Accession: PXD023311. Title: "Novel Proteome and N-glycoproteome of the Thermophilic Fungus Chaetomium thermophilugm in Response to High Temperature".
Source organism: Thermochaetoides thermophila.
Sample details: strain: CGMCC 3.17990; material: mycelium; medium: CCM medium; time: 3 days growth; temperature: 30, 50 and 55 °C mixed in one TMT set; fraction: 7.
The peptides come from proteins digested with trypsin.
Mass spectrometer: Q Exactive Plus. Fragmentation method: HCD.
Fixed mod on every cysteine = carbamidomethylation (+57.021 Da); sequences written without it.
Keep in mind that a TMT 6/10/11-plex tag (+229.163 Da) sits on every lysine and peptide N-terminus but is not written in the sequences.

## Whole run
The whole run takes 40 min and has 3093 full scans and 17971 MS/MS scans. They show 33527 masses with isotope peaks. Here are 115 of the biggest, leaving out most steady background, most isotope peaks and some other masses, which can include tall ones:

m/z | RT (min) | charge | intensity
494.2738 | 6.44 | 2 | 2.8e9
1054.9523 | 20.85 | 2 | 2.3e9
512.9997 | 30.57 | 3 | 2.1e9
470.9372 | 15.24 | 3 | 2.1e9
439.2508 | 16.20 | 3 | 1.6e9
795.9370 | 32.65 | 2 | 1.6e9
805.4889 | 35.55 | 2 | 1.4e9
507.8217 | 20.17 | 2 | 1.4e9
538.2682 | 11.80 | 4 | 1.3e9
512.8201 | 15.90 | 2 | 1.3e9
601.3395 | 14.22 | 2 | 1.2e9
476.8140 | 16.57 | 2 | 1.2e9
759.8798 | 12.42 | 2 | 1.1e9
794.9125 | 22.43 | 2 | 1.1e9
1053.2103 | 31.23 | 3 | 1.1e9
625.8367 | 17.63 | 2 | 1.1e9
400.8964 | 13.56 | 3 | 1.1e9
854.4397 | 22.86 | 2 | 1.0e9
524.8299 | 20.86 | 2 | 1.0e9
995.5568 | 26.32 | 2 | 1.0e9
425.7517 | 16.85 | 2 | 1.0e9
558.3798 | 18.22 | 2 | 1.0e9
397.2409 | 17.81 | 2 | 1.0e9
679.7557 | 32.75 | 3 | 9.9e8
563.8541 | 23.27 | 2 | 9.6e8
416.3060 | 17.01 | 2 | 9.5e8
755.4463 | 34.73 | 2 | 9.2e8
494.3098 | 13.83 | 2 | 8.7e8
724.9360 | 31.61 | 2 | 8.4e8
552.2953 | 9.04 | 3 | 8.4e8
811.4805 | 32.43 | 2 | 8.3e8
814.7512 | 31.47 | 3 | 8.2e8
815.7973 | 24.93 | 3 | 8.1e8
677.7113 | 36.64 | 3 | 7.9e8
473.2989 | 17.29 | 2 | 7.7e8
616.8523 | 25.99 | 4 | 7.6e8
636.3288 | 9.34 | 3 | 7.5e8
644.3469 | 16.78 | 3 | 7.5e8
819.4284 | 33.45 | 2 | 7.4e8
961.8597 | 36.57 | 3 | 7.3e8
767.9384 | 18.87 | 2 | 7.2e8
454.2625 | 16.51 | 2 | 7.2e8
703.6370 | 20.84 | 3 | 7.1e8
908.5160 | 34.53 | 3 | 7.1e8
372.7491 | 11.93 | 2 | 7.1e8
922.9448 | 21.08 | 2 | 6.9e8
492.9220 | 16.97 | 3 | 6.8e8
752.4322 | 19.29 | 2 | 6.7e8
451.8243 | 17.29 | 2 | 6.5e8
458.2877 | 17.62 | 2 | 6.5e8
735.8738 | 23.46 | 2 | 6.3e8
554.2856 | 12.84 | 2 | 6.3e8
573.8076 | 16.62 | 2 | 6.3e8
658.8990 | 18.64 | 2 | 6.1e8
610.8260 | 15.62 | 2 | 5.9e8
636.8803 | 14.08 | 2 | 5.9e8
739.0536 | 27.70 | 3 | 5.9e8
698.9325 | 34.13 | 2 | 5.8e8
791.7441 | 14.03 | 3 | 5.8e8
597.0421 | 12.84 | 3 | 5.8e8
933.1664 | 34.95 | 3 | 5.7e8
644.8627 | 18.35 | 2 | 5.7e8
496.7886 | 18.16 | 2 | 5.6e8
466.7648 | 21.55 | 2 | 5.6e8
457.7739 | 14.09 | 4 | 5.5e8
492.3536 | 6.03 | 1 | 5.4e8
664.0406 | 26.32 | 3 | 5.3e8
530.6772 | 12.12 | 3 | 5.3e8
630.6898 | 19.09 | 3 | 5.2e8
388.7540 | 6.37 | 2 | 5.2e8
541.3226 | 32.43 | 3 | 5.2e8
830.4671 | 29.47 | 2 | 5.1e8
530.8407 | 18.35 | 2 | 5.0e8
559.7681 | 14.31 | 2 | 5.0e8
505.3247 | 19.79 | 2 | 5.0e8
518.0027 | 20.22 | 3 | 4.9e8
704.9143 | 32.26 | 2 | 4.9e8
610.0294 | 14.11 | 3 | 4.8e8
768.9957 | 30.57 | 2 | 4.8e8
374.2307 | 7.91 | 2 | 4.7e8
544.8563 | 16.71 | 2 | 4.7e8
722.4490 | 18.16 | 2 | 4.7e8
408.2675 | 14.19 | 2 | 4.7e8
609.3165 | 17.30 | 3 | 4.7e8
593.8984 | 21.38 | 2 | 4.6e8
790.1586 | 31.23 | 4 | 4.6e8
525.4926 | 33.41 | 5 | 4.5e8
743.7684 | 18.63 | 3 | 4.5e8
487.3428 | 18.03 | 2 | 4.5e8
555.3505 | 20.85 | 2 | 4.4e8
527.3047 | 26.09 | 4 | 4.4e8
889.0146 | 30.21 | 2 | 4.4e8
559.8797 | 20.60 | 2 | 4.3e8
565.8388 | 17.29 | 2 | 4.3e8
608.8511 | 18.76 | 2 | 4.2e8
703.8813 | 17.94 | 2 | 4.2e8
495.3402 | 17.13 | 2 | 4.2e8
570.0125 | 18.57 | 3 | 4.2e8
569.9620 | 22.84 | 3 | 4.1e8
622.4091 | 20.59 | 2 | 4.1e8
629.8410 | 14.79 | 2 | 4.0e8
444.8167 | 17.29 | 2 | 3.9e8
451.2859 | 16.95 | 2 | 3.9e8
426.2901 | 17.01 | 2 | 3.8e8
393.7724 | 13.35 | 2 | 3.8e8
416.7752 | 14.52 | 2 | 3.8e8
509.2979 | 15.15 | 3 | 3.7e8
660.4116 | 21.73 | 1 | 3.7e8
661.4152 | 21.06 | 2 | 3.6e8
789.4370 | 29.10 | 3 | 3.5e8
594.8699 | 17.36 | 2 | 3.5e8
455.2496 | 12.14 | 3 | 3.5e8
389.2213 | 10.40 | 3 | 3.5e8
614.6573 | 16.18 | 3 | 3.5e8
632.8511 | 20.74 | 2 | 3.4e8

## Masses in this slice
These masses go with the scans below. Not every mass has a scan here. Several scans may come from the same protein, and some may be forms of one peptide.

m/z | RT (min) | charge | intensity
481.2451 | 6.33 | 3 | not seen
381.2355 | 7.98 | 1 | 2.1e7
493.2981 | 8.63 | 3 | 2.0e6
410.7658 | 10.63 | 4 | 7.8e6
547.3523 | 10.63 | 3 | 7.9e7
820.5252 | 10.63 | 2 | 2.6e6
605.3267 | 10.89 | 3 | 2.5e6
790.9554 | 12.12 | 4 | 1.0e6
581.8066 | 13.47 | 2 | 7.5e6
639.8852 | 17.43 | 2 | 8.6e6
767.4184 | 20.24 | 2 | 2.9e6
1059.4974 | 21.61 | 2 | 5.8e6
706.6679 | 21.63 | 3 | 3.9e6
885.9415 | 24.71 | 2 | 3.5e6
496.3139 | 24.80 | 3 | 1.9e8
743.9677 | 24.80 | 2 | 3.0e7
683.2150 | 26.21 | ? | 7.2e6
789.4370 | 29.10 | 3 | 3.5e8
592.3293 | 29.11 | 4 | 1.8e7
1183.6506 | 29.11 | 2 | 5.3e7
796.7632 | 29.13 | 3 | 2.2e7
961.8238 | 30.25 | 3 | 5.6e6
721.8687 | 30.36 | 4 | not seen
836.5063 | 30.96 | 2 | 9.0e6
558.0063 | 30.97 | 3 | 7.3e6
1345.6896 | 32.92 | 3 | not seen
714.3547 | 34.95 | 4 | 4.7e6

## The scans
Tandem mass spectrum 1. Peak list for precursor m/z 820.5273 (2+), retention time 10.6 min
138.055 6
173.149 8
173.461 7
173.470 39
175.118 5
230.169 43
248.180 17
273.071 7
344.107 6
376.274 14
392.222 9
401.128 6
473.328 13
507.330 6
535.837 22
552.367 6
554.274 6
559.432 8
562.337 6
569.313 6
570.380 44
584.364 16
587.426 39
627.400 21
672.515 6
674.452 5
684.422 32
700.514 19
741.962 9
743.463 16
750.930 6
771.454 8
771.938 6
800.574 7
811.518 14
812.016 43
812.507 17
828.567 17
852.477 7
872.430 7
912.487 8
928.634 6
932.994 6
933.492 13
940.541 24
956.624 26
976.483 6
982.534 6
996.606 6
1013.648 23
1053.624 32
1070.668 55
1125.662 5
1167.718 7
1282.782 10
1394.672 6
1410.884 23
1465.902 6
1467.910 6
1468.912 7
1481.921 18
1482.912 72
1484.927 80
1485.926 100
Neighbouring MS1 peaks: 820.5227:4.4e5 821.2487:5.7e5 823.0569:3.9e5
Fragment matches:
- y1, 376.27
- y2, 473.33
- y3, 570.38
- y4, 627.40
- y5, 684.42
- y7, 940.54
- y8, 1053.62
- b1, 587.43
- b2, 700.51
- b3, 828.57
- b4, 956.62
- b5, 1013.65
- b5++, 507.33
- b6, 1070.67
- b6++, 535.84
- b7, 1167.72
- b7++, 584.36
- y3-H2O, 552.37
- a1, 559.43
- a2, 672.52
- a3, 800.57
- a4, 928.63
- precursor-H2O++, 811.52
- precursor-NH3++, 812.02
- intact tag, 230.17
Interpretation: KIQQGGPPK (prob. 99%)
From: methylcrotonoyl-CoA carboxylase (CTHT_0013320, G0S1E6, Chaetomium thermophilum)

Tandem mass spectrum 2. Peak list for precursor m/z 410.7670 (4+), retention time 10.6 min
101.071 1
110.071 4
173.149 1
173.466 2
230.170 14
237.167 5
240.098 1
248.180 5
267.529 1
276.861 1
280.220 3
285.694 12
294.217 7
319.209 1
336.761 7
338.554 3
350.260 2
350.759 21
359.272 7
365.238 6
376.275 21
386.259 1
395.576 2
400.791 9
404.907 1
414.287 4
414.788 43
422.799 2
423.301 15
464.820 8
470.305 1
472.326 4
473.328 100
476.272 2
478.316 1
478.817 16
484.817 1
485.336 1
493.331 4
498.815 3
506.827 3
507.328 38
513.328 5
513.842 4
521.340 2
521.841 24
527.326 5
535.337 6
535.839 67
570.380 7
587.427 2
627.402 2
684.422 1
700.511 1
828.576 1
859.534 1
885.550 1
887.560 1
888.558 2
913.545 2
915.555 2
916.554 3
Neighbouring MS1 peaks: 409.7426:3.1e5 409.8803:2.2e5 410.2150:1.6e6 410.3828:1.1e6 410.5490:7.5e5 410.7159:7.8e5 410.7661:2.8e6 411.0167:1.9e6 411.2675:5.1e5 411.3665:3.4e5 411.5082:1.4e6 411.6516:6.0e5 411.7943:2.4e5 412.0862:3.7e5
The same neutral mass as scan 1, in a different charge state and at about the same time. Recurring here: scan 1's b3, b5++, b6++, y1, y2, y3, y4 and y5.
Fragment matches:
- y1, 376.28
- y2, 473.33
- y2++, 237.17
- y3, 570.38
- y3++, 285.69
- y4, 627.40
- y5, 684.42
- b1, 587.43
- b1++, 294.22
- b2, 700.51
- b2++, 350.76
- b3, 828.58
- b3++, 414.79
- b4++, 478.82
- b5++, 507.33
- b6++, 535.84
- b4-NH3++, 470.31
- b5-NH3++, 498.82
- immonium Q, 101.07
- intact tag, 230.17
Interpretation: KIQQGGPPK (prob. 99%)
From: methylcrotonoyl-CoA carboxylase (CTHT_0013320, G0S1E6, Chaetomium thermophilum)

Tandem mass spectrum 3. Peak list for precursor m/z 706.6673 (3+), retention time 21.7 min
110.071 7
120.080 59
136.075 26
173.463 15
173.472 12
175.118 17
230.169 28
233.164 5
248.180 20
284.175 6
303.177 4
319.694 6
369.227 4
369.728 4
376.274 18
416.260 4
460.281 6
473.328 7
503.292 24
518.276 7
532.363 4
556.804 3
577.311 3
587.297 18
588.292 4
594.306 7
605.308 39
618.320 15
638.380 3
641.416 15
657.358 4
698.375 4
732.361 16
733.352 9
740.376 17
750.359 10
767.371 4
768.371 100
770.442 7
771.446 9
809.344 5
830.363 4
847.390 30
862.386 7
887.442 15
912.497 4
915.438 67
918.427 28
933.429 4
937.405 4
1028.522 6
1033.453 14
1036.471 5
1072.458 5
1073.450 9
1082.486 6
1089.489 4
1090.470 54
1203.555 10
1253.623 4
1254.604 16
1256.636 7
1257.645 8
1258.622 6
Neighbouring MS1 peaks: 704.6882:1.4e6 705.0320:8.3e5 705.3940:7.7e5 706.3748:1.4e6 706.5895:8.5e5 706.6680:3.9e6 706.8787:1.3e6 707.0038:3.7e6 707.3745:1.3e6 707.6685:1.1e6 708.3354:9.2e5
Fragment matches:
- y1, 175.12
- y2, 303.18
- y3, 416.26
- y4, 503.29
- y5, 618.32
- y6, 732.36
- y7, 847.39
- y8, 918.43
- y9, 1033.45
- y10, 1090.47
- y11, 1203.56
- b3, 518.28
- b4, 605.31
- b5, 768.37
- b6, 915.44
- b7, 1028.52
- y7-NH3, 830.36
- y10-H2O, 1072.46
- y10-NH3, 1073.45
- b4-H2O, 587.30
- b5-H2O, 750.36
- a4, 577.31
- a5, 740.38
- a6, 887.44
- immonium F, 120.08
- immonium Y, 136.08
- intact tag, 230.17
Interpretation: NSSSYFLGDAN(deam)NDSLQR (prob. 55%); NSSSYFLGDANN(deam)DSLQR (prob. 40%)
From: threonine--tRNA ligase (CTHT_0048800, G0SB41, Chaetomium thermophilum)

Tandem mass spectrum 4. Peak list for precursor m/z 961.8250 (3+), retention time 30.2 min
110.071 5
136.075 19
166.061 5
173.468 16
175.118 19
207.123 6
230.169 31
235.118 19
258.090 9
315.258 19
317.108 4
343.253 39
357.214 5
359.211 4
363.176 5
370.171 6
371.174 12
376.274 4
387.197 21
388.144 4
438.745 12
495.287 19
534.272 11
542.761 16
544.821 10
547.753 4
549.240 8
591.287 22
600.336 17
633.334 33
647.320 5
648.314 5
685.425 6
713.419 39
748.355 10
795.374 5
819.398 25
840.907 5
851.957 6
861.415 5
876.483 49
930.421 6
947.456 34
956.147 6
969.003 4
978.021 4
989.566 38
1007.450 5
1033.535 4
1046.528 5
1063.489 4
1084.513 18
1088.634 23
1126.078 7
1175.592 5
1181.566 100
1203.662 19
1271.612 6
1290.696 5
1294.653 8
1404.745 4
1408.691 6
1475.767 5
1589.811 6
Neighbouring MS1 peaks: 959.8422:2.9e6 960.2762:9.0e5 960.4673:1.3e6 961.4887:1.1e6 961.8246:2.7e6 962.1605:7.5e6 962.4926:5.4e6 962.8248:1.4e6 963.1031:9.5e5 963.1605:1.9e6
Fragment matches:
- y1, 175.12
- y3, 387.20
- y5, 633.33
- y6, 748.36
- y7, 819.40
- y8, 947.46
- y9, 1084.51
- y9++, 542.76
- y10, 1181.57
- y10++, 591.29
- y11, 1294.65
- y12, 1408.69
- y16++, 840.91
- b1, 343.25
- b3, 600.34
- b4, 713.42
- b5, 876.48
- b6, 989.57
- b7, 1088.63
- b8, 1203.66
- b9, 1290.70
- b11, 1404.75
- b12, 1475.77
- b13, 1589.81
- b16++, 969.00
- b19++, 1126.08
- y3-NH3, 370.17
- y8-NH3, 930.42
- a1, 315.26
- a4, 685.43
- precursor-NH3+++, 956.15
- PH-CO internal, 207.12
- PH internal, 235.12
- PC internal, 258.09
- DSGG internal, 317.11
- PHQ internal, 363.18
- PCI internal, 371.17
- PHQAD internal, 549.24
- PCIYL internal, 647.32
- immonium H, 110.07
- immonium Y, 136.08
- intact tag, 230.17
Interpretation: LPCIYLVDSGGANLPHQADVFPDR (prob. 99%)
From: methylcrotonoyl-CoA carboxylase (CTHT_0013320, G0S1E6, Chaetomium thermophilum)

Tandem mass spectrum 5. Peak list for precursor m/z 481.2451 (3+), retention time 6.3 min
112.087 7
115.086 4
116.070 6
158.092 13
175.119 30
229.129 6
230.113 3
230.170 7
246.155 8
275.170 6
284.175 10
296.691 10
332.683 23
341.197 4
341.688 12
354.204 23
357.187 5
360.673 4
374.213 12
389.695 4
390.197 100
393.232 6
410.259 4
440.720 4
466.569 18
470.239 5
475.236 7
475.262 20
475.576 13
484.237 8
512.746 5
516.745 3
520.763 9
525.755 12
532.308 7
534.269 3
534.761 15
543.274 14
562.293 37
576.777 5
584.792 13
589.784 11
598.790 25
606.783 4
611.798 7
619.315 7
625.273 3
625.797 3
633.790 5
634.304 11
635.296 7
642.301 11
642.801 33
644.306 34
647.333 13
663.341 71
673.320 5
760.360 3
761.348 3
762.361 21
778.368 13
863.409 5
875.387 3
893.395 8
Fragment matches:
- y1, 175.12
- y2, 246.16
- y3, 374.21
- y4, 475.26
- y5, 562.29
- y6, 663.34
- y7, 778.37
- y8, 893.40
- b1, 393.23
- b2++, 275.17
- b3++, 332.68
- b4++, 390.20
- b5++, 440.72
- b6++, 484.24
- b7++, 534.76
- b8++, 598.79
- b9++, 634.30
- y1-NH3, 158.09
- y2-NH3, 229.13
- y3-NH3, 357.19
- y7-H2O, 760.36
- y8-H2O, 875.39
- b2-NH3, 532.31
- b3-NH3, 647.33
- b4-NH3, 762.36
- b5-NH3, 863.41
- b7-H2O++, 525.76
- b8-H2O++, 589.78
- b9-NH3++, 625.80
- precursor-H2O+++, 475.24
- TQ internal, 230.11
- immonium R-NH3, 112.09
- intact tag, 230.17
Interpretation: YRDDTSTQAR (prob. 99%)
From: threonine--tRNA ligase (CTHT_0048800, G0SB41, Chaetomium thermophilum)

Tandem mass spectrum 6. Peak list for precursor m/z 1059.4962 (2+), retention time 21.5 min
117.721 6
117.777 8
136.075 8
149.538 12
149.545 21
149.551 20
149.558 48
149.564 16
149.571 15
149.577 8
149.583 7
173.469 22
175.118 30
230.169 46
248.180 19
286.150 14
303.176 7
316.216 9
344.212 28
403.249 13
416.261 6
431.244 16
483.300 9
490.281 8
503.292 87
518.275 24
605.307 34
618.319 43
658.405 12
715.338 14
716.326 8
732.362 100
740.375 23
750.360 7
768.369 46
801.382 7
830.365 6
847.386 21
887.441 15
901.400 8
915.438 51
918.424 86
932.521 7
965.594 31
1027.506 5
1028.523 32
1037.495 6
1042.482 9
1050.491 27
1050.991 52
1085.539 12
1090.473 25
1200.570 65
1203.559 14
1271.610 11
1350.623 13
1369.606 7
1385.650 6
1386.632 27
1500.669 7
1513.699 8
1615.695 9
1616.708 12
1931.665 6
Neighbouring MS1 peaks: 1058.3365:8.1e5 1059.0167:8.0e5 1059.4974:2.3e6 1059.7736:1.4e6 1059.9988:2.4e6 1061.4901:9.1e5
Fragment matches:
- y1, 175.12
- y2, 303.18
- y3, 416.26
- y4, 503.29
- y5, 618.32
- y6, 732.36
- y7, 847.39
- y8, 918.42
- y10, 1090.47
- y11, 1203.56
- y12, 1350.62
- y13, 1513.70
- b1, 344.21
- b2, 431.24
- b3, 518.28
- b4, 605.31
- b5, 768.37
- b6, 915.44
- b7, 1028.52
- b8, 1085.54
- b9, 1200.57
- b10, 1271.61
- b11, 1386.63
- b12, 1500.67
- b13, 1615.70
- y2-NH3, 286.15
- y6-NH3, 715.34
- y7-NH3, 830.37
- y8-NH3, 901.40
- b5-H2O, 750.36
- b11-NH3, 1369.61
- a1, 316.22
- a2, 403.25
- a3, 490.28
- a5, 740.38
- a6, 887.44
- precursor-H2O++, 1050.49
- precursor-NH3++, 1050.99
- immonium Y, 136.08
- intact tag, 230.17
- b13 M+1, 1616.71
Interpretation: NSSSYFLGDAN(deam)NDSLQR (prob. 85%); NSSSYFLGDANN(deam)DSLQR (prob. 15%)
From: threonine--tRNA ligase (CTHT_0048800, G0SB41, Chaetomium thermophilum)

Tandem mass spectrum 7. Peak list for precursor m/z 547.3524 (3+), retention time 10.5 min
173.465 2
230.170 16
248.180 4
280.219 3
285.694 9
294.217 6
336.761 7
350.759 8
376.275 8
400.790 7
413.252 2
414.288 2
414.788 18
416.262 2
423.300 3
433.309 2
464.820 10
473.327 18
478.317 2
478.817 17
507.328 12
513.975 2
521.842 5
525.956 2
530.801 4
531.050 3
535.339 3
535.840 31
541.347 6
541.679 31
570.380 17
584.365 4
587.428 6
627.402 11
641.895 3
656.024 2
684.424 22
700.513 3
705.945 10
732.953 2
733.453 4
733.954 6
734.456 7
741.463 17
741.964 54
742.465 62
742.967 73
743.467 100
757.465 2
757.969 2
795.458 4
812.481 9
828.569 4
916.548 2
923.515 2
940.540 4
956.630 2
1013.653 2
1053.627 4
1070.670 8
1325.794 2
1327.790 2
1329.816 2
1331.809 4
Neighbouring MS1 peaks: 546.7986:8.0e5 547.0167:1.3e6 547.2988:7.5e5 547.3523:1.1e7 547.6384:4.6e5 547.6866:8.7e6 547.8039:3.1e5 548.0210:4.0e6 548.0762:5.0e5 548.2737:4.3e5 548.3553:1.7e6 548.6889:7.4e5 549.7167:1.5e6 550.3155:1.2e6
The same neutral mass as scan 2, at another charge and at about the same time. Recurring here: that scan's b5++, b6++, y1, y2, y3, y3++, y4 and y5.
Fragment matches:
- y1, 376.28
- y2, 473.33
- y3, 570.38
- y3++, 285.69
- y4, 627.40
- y5, 684.42
- y6, 812.48
- y7, 940.54
- y8, 1053.63
- b1, 587.43
- b1++, 294.22
- b2, 700.51
- b2++, 350.76
- b3, 828.57
- b3++, 414.79
- b4, 956.63
- b4++, 478.82
- b5, 1013.65
- b5++, 507.33
- b6, 1070.67
- b6++, 535.84
- b7++, 584.37
- y6-NH3, 795.46
- y7-NH3, 923.52
- precursor-H2O+++, 541.35
- precursor-NH3+++, 541.68
- intact tag, 230.17
Interpretation: KIQQGGPPK (prob. 99%)
From: methylcrotonoyl-CoA carboxylase (CTHT_0013320, G0S1E6, Chaetomium thermophilum)

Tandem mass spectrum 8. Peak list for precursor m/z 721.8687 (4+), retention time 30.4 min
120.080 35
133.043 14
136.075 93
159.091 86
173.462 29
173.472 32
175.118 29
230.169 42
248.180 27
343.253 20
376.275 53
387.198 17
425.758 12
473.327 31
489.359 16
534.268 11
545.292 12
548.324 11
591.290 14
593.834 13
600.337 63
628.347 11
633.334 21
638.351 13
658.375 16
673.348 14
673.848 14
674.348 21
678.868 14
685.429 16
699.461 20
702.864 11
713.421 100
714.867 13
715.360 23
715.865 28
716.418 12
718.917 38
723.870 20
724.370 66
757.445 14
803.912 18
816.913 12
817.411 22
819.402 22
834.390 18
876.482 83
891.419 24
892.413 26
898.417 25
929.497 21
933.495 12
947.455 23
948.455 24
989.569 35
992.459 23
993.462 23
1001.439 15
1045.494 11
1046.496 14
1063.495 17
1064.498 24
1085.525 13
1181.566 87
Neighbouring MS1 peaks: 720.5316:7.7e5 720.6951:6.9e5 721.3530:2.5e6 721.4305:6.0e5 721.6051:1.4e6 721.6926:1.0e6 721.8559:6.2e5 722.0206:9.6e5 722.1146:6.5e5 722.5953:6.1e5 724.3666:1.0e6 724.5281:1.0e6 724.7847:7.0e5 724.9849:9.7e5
Fragment matches:
- y1, 175.12
- y3, 387.20
- y4, 534.27
- y5, 633.33
- y7, 819.40
- y8, 947.46
- y10, 1181.57
- y10++, 591.29
- y17++, 898.42
- b1, 343.25
- b3, 600.34
- b4, 713.42
- b5, 876.48
- b6, 989.57
- a4, 685.43
- immonium F, 120.08
- immonium C(cam), 133.04
- immonium Y, 136.08
- intact tag, 230.17
- y8 M+1, 948.46
Interpretation: LPCIYLVDSGGANLPHQADVFPDR selected as M+1 (prob. 90%); LPCIYLVDSGGAN(deam)LPHQADVFPDR (prob. 10%)
From: methylcrotonoyl-CoA carboxylase (CTHT_0013320, G0S1E6, Chaetomium thermophilum)

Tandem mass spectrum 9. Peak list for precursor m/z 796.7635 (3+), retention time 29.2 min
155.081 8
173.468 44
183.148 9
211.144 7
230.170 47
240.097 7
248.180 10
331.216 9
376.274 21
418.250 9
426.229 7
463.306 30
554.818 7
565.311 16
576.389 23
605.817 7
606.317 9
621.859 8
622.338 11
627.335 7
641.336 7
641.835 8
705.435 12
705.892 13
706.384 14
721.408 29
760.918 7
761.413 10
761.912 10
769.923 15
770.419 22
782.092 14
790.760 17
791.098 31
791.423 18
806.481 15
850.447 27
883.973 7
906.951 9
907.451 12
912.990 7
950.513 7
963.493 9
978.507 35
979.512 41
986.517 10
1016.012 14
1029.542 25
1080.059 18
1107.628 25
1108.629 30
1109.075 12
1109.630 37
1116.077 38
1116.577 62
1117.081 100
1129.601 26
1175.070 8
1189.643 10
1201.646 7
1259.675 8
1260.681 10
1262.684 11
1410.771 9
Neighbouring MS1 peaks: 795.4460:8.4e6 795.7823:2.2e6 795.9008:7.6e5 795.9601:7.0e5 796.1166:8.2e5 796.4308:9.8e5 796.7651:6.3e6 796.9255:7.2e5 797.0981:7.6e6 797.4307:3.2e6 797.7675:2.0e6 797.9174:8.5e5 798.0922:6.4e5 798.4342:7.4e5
Fragment matches: -
Interpretation: unknown

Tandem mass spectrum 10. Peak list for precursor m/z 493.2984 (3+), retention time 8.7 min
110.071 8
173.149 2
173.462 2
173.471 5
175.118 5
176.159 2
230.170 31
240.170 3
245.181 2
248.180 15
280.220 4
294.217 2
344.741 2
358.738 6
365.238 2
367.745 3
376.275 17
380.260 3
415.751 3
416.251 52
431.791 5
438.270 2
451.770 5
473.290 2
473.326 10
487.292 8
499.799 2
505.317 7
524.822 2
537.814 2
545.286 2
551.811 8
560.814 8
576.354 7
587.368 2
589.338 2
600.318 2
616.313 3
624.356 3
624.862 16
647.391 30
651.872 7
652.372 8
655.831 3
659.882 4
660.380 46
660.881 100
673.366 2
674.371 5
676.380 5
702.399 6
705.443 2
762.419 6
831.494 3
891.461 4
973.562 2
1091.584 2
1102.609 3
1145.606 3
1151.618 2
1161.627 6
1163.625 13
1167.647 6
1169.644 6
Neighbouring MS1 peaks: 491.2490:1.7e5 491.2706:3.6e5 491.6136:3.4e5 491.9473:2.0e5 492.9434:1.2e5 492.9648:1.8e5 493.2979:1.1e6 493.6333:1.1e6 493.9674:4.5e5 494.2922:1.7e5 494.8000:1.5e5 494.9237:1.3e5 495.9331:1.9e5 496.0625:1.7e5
Fragment matches:
- y1, 376.28
- y2, 505.32
- y3, 576.35
- y4, 647.39
- y5, 762.42
- y6, 891.46
- b1++, 294.22
- b2++, 358.74
- b3, 831.49
- b3++, 416.25
- b4++, 451.77
- b5, 973.56
- b5++, 487.29
- b6, 1102.61
- b6++, 551.81
- intact tag, 230.17
Interpretation: KEDAAEK (prob. 99%)
From: threonine--tRNA ligase (CTHT_0048800, G0SB41, Chaetomium thermophilum)

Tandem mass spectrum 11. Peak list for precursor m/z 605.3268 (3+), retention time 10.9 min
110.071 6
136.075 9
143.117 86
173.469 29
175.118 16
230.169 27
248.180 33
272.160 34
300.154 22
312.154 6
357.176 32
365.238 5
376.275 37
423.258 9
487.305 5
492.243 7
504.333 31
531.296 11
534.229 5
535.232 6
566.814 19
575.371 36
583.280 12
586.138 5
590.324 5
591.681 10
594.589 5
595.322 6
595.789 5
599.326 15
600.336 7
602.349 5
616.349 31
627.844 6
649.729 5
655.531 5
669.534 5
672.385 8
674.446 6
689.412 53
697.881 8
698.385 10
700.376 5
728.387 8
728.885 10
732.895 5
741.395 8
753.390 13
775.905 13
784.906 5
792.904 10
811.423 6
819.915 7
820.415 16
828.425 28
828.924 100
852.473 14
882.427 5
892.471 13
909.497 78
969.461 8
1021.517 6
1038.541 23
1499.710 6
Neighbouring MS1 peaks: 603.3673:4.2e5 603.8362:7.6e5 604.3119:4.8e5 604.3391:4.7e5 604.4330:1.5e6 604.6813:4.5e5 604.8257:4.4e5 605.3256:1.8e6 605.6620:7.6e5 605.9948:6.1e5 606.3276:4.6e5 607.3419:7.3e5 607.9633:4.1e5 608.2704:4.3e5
Fragment matches:
- y1, 175.12
- y5, 583.28
- y7, 753.39
- y8, 882.43
- y9, 969.46
- y11++, 728.39
- b3++, 423.26
- b5++, 531.30
- b6++, 566.81
- b7++, 616.35
- b8++, 697.88
- b9++, 741.40
- b10++, 784.91
- b10-H2O++, 775.91
- b11-H2O++, 811.42
- precursor-H2O+++, 599.33
- immonium Y, 136.08
- intact tag, 230.17
- b8++ M+1, 698.39
- y11++ M+1, 728.89
Interpretation: EKESEAVYSSAR (prob. 99%)
From: methylcrotonoyl-CoA carboxylase (CTHT_0013320, G0S1E6, Chaetomium thermophilum)

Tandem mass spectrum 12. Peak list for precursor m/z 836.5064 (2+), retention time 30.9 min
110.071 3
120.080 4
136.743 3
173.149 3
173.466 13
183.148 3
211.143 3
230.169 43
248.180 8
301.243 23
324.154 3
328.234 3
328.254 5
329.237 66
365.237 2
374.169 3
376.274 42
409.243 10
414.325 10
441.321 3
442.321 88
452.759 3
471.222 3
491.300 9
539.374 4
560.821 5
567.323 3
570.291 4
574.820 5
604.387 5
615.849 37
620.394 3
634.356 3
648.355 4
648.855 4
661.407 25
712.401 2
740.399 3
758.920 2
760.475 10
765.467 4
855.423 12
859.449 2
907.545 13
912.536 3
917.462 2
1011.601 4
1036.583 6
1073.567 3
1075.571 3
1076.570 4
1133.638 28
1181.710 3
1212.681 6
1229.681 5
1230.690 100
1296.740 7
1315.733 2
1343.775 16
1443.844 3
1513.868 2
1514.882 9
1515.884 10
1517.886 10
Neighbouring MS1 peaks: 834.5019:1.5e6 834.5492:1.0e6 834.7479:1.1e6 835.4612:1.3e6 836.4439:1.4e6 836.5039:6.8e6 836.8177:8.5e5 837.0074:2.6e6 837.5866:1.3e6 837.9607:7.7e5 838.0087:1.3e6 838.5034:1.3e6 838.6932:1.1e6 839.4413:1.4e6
Fragment matches:
- y1, 376.27
- y2, 491.30
- y3, 604.39
- y4, 661.41
- y5, 760.48
- y6, 907.55
- y7, 1036.58
- y8, 1133.64
- y8++, 567.32
- y9, 1230.69
- y9++, 615.85
- y10, 1343.78
- b1, 329.24
- b2, 442.32
- b3, 539.37
- b5, 765.47
- b6, 912.54
- b7, 1011.60
- b9, 1181.71
- b10, 1296.74
- y9-H2O, 1212.68
- a1, 301.24
- a2, 414.33
- LP-CO internal, 183.15
- LP internal, 211.14
- PPE internal, 324.15
- PEF internal, 374.17
- PPEF internal, 471.22
- PPEFV internal, 570.29
- immonium F, 120.08
- intact tag, 230.17
Interpretation: VLPPEFVGLDK (prob. 99%)
From: Threonine synthase (CTHT_0002020, G0RZ80, Chaetomium thermophilum)

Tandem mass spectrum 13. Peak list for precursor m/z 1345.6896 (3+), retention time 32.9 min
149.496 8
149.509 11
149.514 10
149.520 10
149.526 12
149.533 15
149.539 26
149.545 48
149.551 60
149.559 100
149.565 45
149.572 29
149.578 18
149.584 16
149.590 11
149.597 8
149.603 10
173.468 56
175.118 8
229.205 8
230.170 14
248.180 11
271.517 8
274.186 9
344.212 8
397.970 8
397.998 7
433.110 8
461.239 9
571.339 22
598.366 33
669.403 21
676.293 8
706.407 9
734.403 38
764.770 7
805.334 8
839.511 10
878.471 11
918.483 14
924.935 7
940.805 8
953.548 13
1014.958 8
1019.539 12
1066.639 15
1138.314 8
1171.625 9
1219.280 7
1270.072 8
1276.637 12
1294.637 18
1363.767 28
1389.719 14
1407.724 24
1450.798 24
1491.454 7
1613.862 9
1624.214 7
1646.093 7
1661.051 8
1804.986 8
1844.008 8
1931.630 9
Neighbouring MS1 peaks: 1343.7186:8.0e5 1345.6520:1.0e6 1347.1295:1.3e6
Fragment matches:
- y1, 175.12
- y5, 598.37
- y6, 669.40
- y8, 839.51
- y9, 953.55
- y10, 1066.64
- y13, 1363.77
- y14, 1450.80
- y15, 1613.86
- b1, 344.21
- b3, 571.34
- b4, 734.40
- b6, 918.48
- b7, 1019.54
- b10, 1294.64
- b11, 1407.72
- b10-H2O, 1276.64
- b11-H2O, 1389.72
- a4, 706.41
- PLYS internal, 461.24
- PSQTFD internal, 676.29
- intact tag, 230.17
Interpretation: NLNYPSTSSTIPSQTFDEPLYSPAELNGLAPVNLR (prob. 90%)
From: methylcrotonoyl-CoA carboxylase (CTHT_0013320, G0S1E6, Chaetomium thermophilum)

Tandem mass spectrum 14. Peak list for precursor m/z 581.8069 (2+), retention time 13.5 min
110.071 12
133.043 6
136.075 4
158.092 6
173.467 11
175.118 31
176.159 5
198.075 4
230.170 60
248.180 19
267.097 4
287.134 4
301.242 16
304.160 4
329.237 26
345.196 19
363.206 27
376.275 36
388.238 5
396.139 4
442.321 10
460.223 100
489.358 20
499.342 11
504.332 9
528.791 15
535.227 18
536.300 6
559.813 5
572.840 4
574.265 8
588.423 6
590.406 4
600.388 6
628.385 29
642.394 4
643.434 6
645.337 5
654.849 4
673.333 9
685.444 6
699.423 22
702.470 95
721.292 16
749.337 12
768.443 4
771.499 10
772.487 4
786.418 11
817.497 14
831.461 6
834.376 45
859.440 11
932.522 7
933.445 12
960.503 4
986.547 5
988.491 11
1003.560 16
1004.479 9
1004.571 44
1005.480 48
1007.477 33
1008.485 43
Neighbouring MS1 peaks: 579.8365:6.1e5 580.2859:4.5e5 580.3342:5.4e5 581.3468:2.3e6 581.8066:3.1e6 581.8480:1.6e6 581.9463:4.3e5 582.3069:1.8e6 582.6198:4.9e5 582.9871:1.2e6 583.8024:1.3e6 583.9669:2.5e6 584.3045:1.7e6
Fragment matches:
- y1, 175.12
- y2, 304.16
- y4, 535.23
- y6, 721.29
- y7, 834.38
- b1, 329.24
- b2, 442.32
- b3, 499.34
- b4, 628.39
- b5, 699.42
- b7, 988.49
- y1-NH3, 158.09
- y2-NH3, 287.13
- a1, 301.24
- a4, 600.39
- a7, 960.50
- immonium C(cam), 133.04
- intact tag, 230.17
Interpretation: VLGEACER (prob. 99%)
From: threonine--tRNA ligase (CTHT_0048800, G0SB41, Chaetomium thermophilum)

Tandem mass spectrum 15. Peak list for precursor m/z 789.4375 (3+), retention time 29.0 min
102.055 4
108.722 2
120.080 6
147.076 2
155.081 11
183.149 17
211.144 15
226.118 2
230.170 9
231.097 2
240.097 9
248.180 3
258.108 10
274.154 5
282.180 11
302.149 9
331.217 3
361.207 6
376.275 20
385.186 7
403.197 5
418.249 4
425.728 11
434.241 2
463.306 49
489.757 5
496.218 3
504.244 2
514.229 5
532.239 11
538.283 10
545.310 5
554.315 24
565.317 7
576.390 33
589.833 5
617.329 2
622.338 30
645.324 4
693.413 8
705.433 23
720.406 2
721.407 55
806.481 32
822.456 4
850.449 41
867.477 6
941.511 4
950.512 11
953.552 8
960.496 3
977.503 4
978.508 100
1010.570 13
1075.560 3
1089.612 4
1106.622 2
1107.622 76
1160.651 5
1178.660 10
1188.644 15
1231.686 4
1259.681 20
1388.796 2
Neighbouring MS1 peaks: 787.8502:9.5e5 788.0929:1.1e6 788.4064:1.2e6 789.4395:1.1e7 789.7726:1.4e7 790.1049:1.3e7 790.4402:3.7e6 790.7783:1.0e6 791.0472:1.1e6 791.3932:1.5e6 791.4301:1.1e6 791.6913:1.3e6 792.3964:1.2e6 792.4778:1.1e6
Fragment matches:
- y1, 376.28
- y2, 463.31
- y3, 576.39
- y4, 705.43
- y5, 806.48
- y6, 953.55
- y7, 1010.57
- y8, 1107.62
- y8++, 554.32
- y9, 1178.66
- y9++, 589.83
- y11, 1388.80
- b1, 331.22
- b2, 418.25
- b3, 565.32
- b4, 622.34
- b5, 721.41
- b6, 850.45
- b7, 978.51
- b8, 1075.56
- b9, 1188.64
- b10, 1259.68
- y8-H2O, 1089.61
- y8-H2O++, 545.31
- y9-H2O, 1160.65
- b7-H2O, 960.50
- a5, 693.41
- a6, 822.46
- a7, 950.51
- a10, 1231.69
- PG internal, 155.08
- PL-CO internal, 183.15
- PL internal, 211.14
- QP internal, 226.12
- TE internal, 231.10
- EQ-H2O internal, 240.10
- EQ internal, 258.11
- PLA internal, 282.18
- PGF internal, 302.15
- PGFT internal, 403.20
- PGFTE internal, 532.24
- PGFTEI internal, 645.32
- immonium E, 102.06
- immonium F, 120.08
- intact tag, 230.17
Interpretation: TSFGVEQPLAPGFTEISK (prob. 99%)
From: 60S ribosomal protein L13 (CTHT_0045000, G0S992, Chaetomium thermophilum)

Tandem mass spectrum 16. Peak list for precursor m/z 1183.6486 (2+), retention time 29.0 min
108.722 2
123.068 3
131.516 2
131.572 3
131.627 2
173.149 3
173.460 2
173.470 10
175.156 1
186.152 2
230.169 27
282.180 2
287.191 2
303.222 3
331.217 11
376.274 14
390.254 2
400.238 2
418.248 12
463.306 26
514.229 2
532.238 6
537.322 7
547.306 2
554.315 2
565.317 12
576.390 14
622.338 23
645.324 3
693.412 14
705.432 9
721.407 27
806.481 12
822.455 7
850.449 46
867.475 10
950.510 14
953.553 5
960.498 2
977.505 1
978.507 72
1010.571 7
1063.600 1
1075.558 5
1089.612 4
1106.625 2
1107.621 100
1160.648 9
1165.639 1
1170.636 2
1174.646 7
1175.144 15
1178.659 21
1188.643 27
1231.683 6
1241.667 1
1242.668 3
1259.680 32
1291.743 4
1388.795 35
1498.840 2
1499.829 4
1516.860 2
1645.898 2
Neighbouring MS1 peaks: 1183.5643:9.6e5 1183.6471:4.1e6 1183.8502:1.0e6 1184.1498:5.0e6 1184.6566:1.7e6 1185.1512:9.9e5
Same neutral mass as scan 15, at another charge and at about the same time. The peaks in common include that scan's y3, y4, y5, y6, y7, y8, y9 and y11.
Fragment matches:
- y1, 376.27
- y2, 463.31
- y3, 576.39
- y4, 705.43
- y5, 806.48
- y6, 953.55
- y7, 1010.57
- y8, 1107.62
- y9, 1178.66
- y10, 1291.74
- y11, 1388.80
- y12, 1516.86
- y13, 1645.90
- b1, 331.22
- b2, 418.25
- b3, 565.32
- b4, 622.34
- b5, 721.41
- b6, 850.45
- b7, 978.51
- b8, 1075.56
- b9, 1188.64
- b10, 1259.68
- y8-H2O, 1089.61
- y9-H2O, 1160.65
- y12-H2O, 1498.84
- y12-NH3, 1499.83
- b2-H2O, 400.24
- b3-H2O, 547.31
- b7-H2O, 960.50
- b9-H2O, 1170.64
- b10-H2O, 1241.67
- a1, 303.22
- a2, 390.25
- a3, 537.32
- a5, 693.41
- a6, 822.46
- a7, 950.51
- a10, 1231.68
- precursor-H2O++, 1174.65
- precursor-NH3++, 1175.14
- PLA internal, 282.18
- PGFTE internal, 532.24
- PGFTEI internal, 645.32
- intact tag, 230.17
Interpretation: TSFGVEQPLAPGFTEISK (prob. 99%)
From: 60S ribosomal protein L13 (CTHT_0045000, G0S992, Chaetomium thermophilum)

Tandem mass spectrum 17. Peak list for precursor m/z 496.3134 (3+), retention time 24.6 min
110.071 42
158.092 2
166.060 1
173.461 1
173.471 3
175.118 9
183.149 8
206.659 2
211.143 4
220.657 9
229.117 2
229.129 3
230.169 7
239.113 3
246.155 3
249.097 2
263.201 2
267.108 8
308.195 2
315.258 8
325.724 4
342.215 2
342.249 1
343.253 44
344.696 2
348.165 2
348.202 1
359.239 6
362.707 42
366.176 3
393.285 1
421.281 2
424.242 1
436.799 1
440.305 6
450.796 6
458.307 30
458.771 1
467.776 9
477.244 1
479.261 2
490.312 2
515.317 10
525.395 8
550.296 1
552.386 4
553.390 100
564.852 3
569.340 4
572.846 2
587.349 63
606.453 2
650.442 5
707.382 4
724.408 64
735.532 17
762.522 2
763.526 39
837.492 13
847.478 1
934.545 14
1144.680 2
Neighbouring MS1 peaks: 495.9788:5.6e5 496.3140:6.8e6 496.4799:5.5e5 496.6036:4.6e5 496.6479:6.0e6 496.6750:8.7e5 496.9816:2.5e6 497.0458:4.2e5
Fragment matches:
- y1, 175.12
- y2, 246.16
- y3, 359.24
- y4, 458.31
- y5, 587.35
- y6, 724.41
- y6++, 362.71
- y7, 837.49
- y8, 934.55
- y8++, 467.78
- y10, 1144.68
- y10++, 572.85
- b1, 343.25
- b2, 440.31
- b3, 553.39
- b4, 650.44
- b5, 763.53
- b6++, 450.80
- b7++, 515.32
- b8++, 564.85
- y1-NH3, 158.09
- y2-NH3, 229.13
- y3-NH3, 342.22
- y5-H2O, 569.34
- y6-NH3, 707.38
- y8-H2O++, 458.77
- a1, 315.26
- a3, 525.40
- a5, 735.53
- precursor-H2O+++, 490.31
- PL-CO internal, 183.15
- PL internal, 211.14
- EV internal, 229.12
- HE-CO internal, 239.11
- HE-H2O internal, 249.10
- HE internal, 267.11
- PLP internal, 308.20
- HEV-H2O internal, 348.17
- PIH internal, 348.20
- HEV internal, 366.18
- PLPI internal, 421.28
- PIHE internal, 477.24
- IHEV internal, 479.26
- immonium H, 110.07
- intact tag, 230.17
Interpretation: IPLPIHEVIAR (prob. 99%)
From: methylcrotonoyl-CoA carboxylase (CTHT_0013320, G0S1E6, Chaetomium thermophilum)

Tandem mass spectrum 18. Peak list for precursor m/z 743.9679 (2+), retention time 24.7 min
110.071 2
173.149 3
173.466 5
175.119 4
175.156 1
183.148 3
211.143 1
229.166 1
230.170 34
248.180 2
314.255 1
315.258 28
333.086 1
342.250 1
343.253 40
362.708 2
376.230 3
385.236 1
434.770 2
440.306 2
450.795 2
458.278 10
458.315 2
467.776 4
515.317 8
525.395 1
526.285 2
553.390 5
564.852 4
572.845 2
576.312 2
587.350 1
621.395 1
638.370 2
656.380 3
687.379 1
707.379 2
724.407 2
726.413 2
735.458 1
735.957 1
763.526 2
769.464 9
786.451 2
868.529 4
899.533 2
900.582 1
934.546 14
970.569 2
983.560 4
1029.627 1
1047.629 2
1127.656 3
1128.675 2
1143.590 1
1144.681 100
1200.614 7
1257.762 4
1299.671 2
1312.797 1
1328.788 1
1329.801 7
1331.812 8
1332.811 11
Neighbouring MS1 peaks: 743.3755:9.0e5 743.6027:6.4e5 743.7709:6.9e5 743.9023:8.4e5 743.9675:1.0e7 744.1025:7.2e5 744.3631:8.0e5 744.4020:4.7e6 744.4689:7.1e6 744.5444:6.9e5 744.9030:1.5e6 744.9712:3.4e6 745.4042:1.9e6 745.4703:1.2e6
The same neutral mass as scan 17, at another charge and at about the same time. Shared peaks include that scan's y1, y5, y6, y6++, y8, y8++, y10 and y10++.
Fragment matches:
- y1, 175.12
- y5, 587.35
- y6, 724.41
- y6++, 362.71
- y8, 934.55
- y8++, 467.78
- y9, 1047.63
- y10, 1144.68
- y10++, 572.85
- b1, 343.25
- b2, 440.31
- b3, 553.39
- b5, 763.53
- b6, 900.58
- b6++, 450.80
- b7, 1029.63
- b7++, 515.32
- b8++, 564.85
- b9++, 621.40
- y6-NH3, 707.38
- y10-NH3, 1127.66
- a1, 315.26
- a3, 525.40
- precursor-NH3++, 735.46
- PL-CO internal, 183.15
- PL internal, 211.14
- PIHEV internal, 576.31
- PLPIHE internal, 687.38
- immonium H, 110.07
- intact tag, 230.17
- precursor-NH3++ M+1, 735.96
Interpretation: IPLPIHEVIAR (prob. 99%)
From: methylcrotonoyl-CoA carboxylase (CTHT_0013320, G0S1E6, Chaetomium thermophilum)

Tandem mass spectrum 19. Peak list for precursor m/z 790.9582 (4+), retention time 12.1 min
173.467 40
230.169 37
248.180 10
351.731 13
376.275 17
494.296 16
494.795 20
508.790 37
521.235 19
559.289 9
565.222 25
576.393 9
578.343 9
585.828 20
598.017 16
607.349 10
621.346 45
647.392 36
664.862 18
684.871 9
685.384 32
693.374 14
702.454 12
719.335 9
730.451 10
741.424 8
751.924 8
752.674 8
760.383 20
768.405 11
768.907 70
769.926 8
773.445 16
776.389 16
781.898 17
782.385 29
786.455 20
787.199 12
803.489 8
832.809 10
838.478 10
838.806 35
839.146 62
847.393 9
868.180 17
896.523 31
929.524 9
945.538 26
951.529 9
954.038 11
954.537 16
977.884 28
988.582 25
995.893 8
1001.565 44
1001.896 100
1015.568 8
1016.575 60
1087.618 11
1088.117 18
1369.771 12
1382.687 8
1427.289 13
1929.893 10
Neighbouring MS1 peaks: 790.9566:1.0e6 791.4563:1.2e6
Fragment matches:
- y1, 376.28
- y4, 647.39
- y8++, 803.49
- y10++, 896.52
- y10+++, 598.02
- y11++, 954.04
- y14++, 1087.62
- y16+++, 868.18
- b3, 559.29
- b5++, 494.30
- b7++, 578.34
- b9, 1369.77
- b9++, 685.38
- b15+++, 838.81
- y11-NH3++, 945.54
- precursor-H2O++++, 786.46
- intact tag, 230.17
- b15+++ M+1, 839.15
- y11++ M+1, 954.54
- y14++ M+1, 1088.12
Interpretation: AEEAKPAVDGEKKEDAAEK (prob. 80%)
From: threonine--tRNA ligase (CTHT_0048800, G0SB41, Chaetomium thermophilum), if the peptide is right

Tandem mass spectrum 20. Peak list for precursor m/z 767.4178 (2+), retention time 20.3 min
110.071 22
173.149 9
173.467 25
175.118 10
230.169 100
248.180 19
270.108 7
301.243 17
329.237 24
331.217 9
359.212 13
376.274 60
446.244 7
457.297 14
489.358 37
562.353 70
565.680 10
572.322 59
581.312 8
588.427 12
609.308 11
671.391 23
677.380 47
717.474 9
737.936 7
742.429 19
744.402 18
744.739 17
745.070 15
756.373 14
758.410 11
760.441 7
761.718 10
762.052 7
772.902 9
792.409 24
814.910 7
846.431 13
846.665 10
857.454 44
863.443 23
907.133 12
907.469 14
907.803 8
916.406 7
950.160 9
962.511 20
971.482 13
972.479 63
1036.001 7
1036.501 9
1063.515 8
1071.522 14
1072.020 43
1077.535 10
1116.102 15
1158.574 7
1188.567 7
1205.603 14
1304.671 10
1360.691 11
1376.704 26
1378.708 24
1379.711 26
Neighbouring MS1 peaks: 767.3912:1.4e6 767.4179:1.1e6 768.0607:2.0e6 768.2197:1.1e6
Fragment matches:
- y1, 376.27
- y2, 562.35
- y3, 677.38
- y4, 792.41
- y5, 863.44
- y6, 962.51
- y7, 1077.54
- y8, 1205.60
- b1, 329.24
- b2, 457.30
- b3, 572.32
- b4, 671.39
- b5, 742.43
- b6, 857.45
- b7, 972.48
- y8-NH3, 1188.57
- a1, 301.24
- precursor-H2O++, 758.41
- intact tag, 230.17
Interpretation: VQDVAN(deam)DWK (prob. 99%)
From: Threonine synthase (CTHT_0002020, G0RZ80, Chaetomium thermophilum)

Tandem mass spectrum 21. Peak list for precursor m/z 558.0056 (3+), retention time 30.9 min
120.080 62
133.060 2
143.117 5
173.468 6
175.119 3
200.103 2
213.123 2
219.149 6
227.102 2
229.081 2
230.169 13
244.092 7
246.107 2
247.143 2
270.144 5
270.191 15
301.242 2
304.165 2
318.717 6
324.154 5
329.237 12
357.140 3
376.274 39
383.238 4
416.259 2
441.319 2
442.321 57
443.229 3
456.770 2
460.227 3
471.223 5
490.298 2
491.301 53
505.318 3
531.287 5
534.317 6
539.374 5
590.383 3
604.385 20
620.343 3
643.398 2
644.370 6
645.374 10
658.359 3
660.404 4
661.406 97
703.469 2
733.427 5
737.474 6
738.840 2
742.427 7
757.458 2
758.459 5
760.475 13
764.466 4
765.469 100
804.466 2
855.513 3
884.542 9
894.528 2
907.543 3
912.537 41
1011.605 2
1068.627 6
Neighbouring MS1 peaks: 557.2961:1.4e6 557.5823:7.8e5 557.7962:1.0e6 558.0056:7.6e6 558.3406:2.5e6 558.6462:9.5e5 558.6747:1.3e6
The same neutral mass as scan 12, in a different charge state and at about the same time. Recurring here: scan 12's b6, b7, y1, y2, y3, y4, y5 and y6.
Fragment matches:
- y1, 376.27
- y2, 491.30
- y3, 604.39
- y4, 661.41
- y5, 760.48
- y6, 907.54
- b1, 329.24
- b2, 442.32
- b3, 539.37
- b5, 765.47
- b6, 912.54
- b7, 1011.61
- b8, 1068.63
- y4-H2O, 643.40
- b6-H2O, 894.53
- a1, 301.24
- a5, 737.47
- a6, 884.54
- FV-CO internal, 219.15
- PE internal, 227.10
- FV internal, 247.14
- FVG internal, 304.17
- PPE internal, 324.15
- PPEF internal, 471.22
- immonium F, 120.08
- intact tag, 230.17
Interpretation: VLPPEFVGLDK (prob. 99%)
From: Threonine synthase (CTHT_0002020, G0RZ80, Chaetomium thermophilum)

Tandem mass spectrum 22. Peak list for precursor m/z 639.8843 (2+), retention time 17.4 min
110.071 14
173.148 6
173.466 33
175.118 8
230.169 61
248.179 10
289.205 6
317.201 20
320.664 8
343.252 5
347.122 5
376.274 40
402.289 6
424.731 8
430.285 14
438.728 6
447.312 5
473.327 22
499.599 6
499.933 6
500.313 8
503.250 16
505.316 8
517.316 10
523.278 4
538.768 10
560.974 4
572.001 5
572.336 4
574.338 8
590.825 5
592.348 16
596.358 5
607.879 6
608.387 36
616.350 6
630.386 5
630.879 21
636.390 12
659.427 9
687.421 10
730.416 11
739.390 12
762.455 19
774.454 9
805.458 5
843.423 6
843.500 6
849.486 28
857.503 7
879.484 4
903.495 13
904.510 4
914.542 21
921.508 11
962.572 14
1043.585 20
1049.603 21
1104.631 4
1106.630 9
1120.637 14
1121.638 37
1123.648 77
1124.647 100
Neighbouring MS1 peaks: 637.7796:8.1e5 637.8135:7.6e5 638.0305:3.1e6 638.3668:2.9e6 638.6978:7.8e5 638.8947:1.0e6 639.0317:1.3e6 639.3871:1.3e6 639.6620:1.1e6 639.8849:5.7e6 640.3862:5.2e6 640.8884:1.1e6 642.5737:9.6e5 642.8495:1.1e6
Fragment matches:
- y1, 376.27
- y2, 505.32
- y3, 592.35
- y5, 762.46
- y6, 849.49
- y7, 962.57
- b1, 317.20
- b2, 430.29
- b3, 517.32
- b4, 574.34
- b5, 687.42
- b6, 774.45
- b7, 903.50
- a1, 289.21
- a2, 402.29
- a5, 659.43
- precursor-H2O++, 630.88
- intact tag, 230.17
Interpretation: SLSGLSEK (prob. 99%)
From: WSC domain-containing protein (CTHT_0053120, G0SDV4, Chaetomium thermophilum)
Apparently also in the isolation window: GTHDVHEAIVNLTQR (3+), giving y1 175.12, y6 730.42, b5 739.39, y7 843.50, y8 914.54, y9 1043.59

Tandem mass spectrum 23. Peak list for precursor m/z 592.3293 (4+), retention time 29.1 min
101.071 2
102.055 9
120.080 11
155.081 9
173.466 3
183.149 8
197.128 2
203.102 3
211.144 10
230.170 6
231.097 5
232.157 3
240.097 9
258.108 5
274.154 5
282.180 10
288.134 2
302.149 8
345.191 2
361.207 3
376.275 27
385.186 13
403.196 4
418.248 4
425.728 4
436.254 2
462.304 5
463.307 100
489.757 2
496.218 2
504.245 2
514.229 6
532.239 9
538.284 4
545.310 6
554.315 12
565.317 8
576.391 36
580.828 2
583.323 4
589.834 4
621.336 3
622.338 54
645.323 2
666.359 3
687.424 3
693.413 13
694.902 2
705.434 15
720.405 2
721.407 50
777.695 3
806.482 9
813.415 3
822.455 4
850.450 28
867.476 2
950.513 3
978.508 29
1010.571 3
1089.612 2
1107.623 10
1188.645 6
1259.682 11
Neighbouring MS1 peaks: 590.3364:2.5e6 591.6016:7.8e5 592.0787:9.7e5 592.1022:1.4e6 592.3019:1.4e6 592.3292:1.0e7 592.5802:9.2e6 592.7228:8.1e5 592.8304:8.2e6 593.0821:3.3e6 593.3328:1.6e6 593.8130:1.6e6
The same neutral mass as scan 15, at another charge and at about the same time. The peaks in common include scan 15's y2, y3, y4, y5, y7, y8, y8++ and y9++.
Fragment matches:
- y1, 376.28
- y2, 463.31
- y2++, 232.16
- y3, 576.39
- y4, 705.43
- y5, 806.48
- y7, 1010.57
- y8, 1107.62
- y8++, 554.32
- y9++, 589.83
- y11++, 694.90
- b2, 418.25
- b3, 565.32
- b4, 622.34
- b5, 721.41
- b6, 850.45
- b7, 978.51
- b9, 1188.65
- b10, 1259.68
- y4-H2O, 687.42
- y8-H2O, 1089.61
- y8-H2O++, 545.31
- y9-H2O++, 580.83
- a5, 693.41
- a6, 822.46
- a7, 950.51
- PG internal, 155.08
- PL-CO internal, 183.15
- TE-CO internal, 203.10
- PL internal, 211.14
- TE internal, 231.10
- EQ-H2O internal, 240.10
- EQ internal, 258.11
- PLA internal, 282.18
- PGF internal, 302.15
- PGFT internal, 403.20
- PLAPG internal, 436.25
- PGFTE internal, 532.24
- PLAPGF internal, 583.32
- PGFTEI internal, 645.32
- immonium Q, 101.07
- immonium E, 102.06
- immonium F, 120.08
- intact tag, 230.17
Interpretation: TSFGVEQPLAPGFTEISK (prob. 99%)
From: 60S ribosomal protein L13 (CTHT_0045000, G0S992, Chaetomium thermophilum)

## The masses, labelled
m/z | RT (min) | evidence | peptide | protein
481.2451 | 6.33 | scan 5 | YRDDTSTQAR | threonine--tRNA ligase (G0SB41)
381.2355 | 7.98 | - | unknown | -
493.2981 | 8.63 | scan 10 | KEDAAEK | threonine--tRNA ligase (G0SB41)
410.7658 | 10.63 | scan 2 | KIQQGGPPK | methylcrotonoyl-CoA carboxylase (G0S1E6)
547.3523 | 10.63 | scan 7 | KIQQGGPPK | methylcrotonoyl-CoA carboxylase (G0S1E6)
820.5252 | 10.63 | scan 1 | KIQQGGPPK | methylcrotonoyl-CoA carboxylase (G0S1E6)
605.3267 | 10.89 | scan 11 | EKESEAVYSSAR | methylcrotonoyl-CoA carboxylase (G0S1E6)
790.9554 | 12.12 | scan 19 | AEEAKPAVDGEKKEDAAEK (uncertain) | threonine--tRNA ligase (G0SB41), if the peptide is right
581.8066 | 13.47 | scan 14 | VLGEACER | threonine--tRNA ligase (G0SB41)
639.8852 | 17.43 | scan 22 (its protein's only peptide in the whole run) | SLSGLSEK | WSC domain-containing protein (G0SDV4) (rests on one peptide)
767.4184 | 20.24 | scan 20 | VQDVAN(deam)DWK | Threonine synthase (G0RZ80)
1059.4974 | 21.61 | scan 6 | NSSSYFLGDAN(deam)NDSLQR (site uncertain) | threonine--tRNA ligase (G0SB41)
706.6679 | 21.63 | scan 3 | NSSSYFLGDAN(deam)NDSLQR (site uncertain) | threonine--tRNA ligase (G0SB41)
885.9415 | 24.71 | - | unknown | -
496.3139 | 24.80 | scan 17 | IPLPIHEVIAR | methylcrotonoyl-CoA carboxylase (G0S1E6)
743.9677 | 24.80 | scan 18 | IPLPIHEVIAR | methylcrotonoyl-CoA carboxylase (G0S1E6)
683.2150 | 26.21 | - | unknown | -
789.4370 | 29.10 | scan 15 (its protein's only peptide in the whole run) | TSFGVEQPLAPGFTEISK | 60S ribosomal protein L13 (G0S992) (rests on one peptide)
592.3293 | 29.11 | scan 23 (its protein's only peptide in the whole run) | TSFGVEQPLAPGFTEISK | 60S ribosomal protein L13 (G0S992) (rests on one peptide)
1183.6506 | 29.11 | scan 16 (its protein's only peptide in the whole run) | TSFGVEQPLAPGFTEISK | 60S ribosomal protein L13 (G0S992) (rests on one peptide)
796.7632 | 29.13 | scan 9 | unknown | -
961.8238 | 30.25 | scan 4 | LPCIYLVDSGGANLPHQADVFPDR | methylcrotonoyl-CoA carboxylase (G0S1E6)
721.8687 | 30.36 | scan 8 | LPCIYLVDSGGANLPHQADVFPDR selected as M+1 | methylcrotonoyl-CoA carboxylase (G0S1E6)
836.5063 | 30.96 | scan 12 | VLPPEFVGLDK | Threonine synthase (G0RZ80)
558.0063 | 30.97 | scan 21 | VLPPEFVGLDK | Threonine synthase (G0RZ80)
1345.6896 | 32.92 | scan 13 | NLNYPSTSSTIPSQTFDEPLYSPAELNGLAPVNLR | methylcrotonoyl-CoA carboxylase (G0S1E6)
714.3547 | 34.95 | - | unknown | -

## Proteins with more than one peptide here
- Scans 1, 2, 4, 7, 8, 11, 13, 17 and 18: 5 peptides of methylcrotonoyl-CoA carboxylase (CTHT_0013320, G0S1E6, Chaetomium thermophilum). These scans cover residues 121-129, 224-247, 352-397 and 560-571 of its 613 residues.
- Scans 3, 5, 6, 10 and 14: 4 peptides of threonine--tRNA ligase (CTHT_0048800, G0SB41, Chaetomium thermophilum). These scans cover residues 150-157, 272-288, 607-613 and 737-746 of its 788 residues. Scan 19 may belong here too.
- Scans 12, 20 and 21: 2 peptides of Threonine synthase (CTHT_0002020, G0RZ80, Chaetomium thermophilum). These scans cover residues 497-507 and 512-520 of its 541 residues.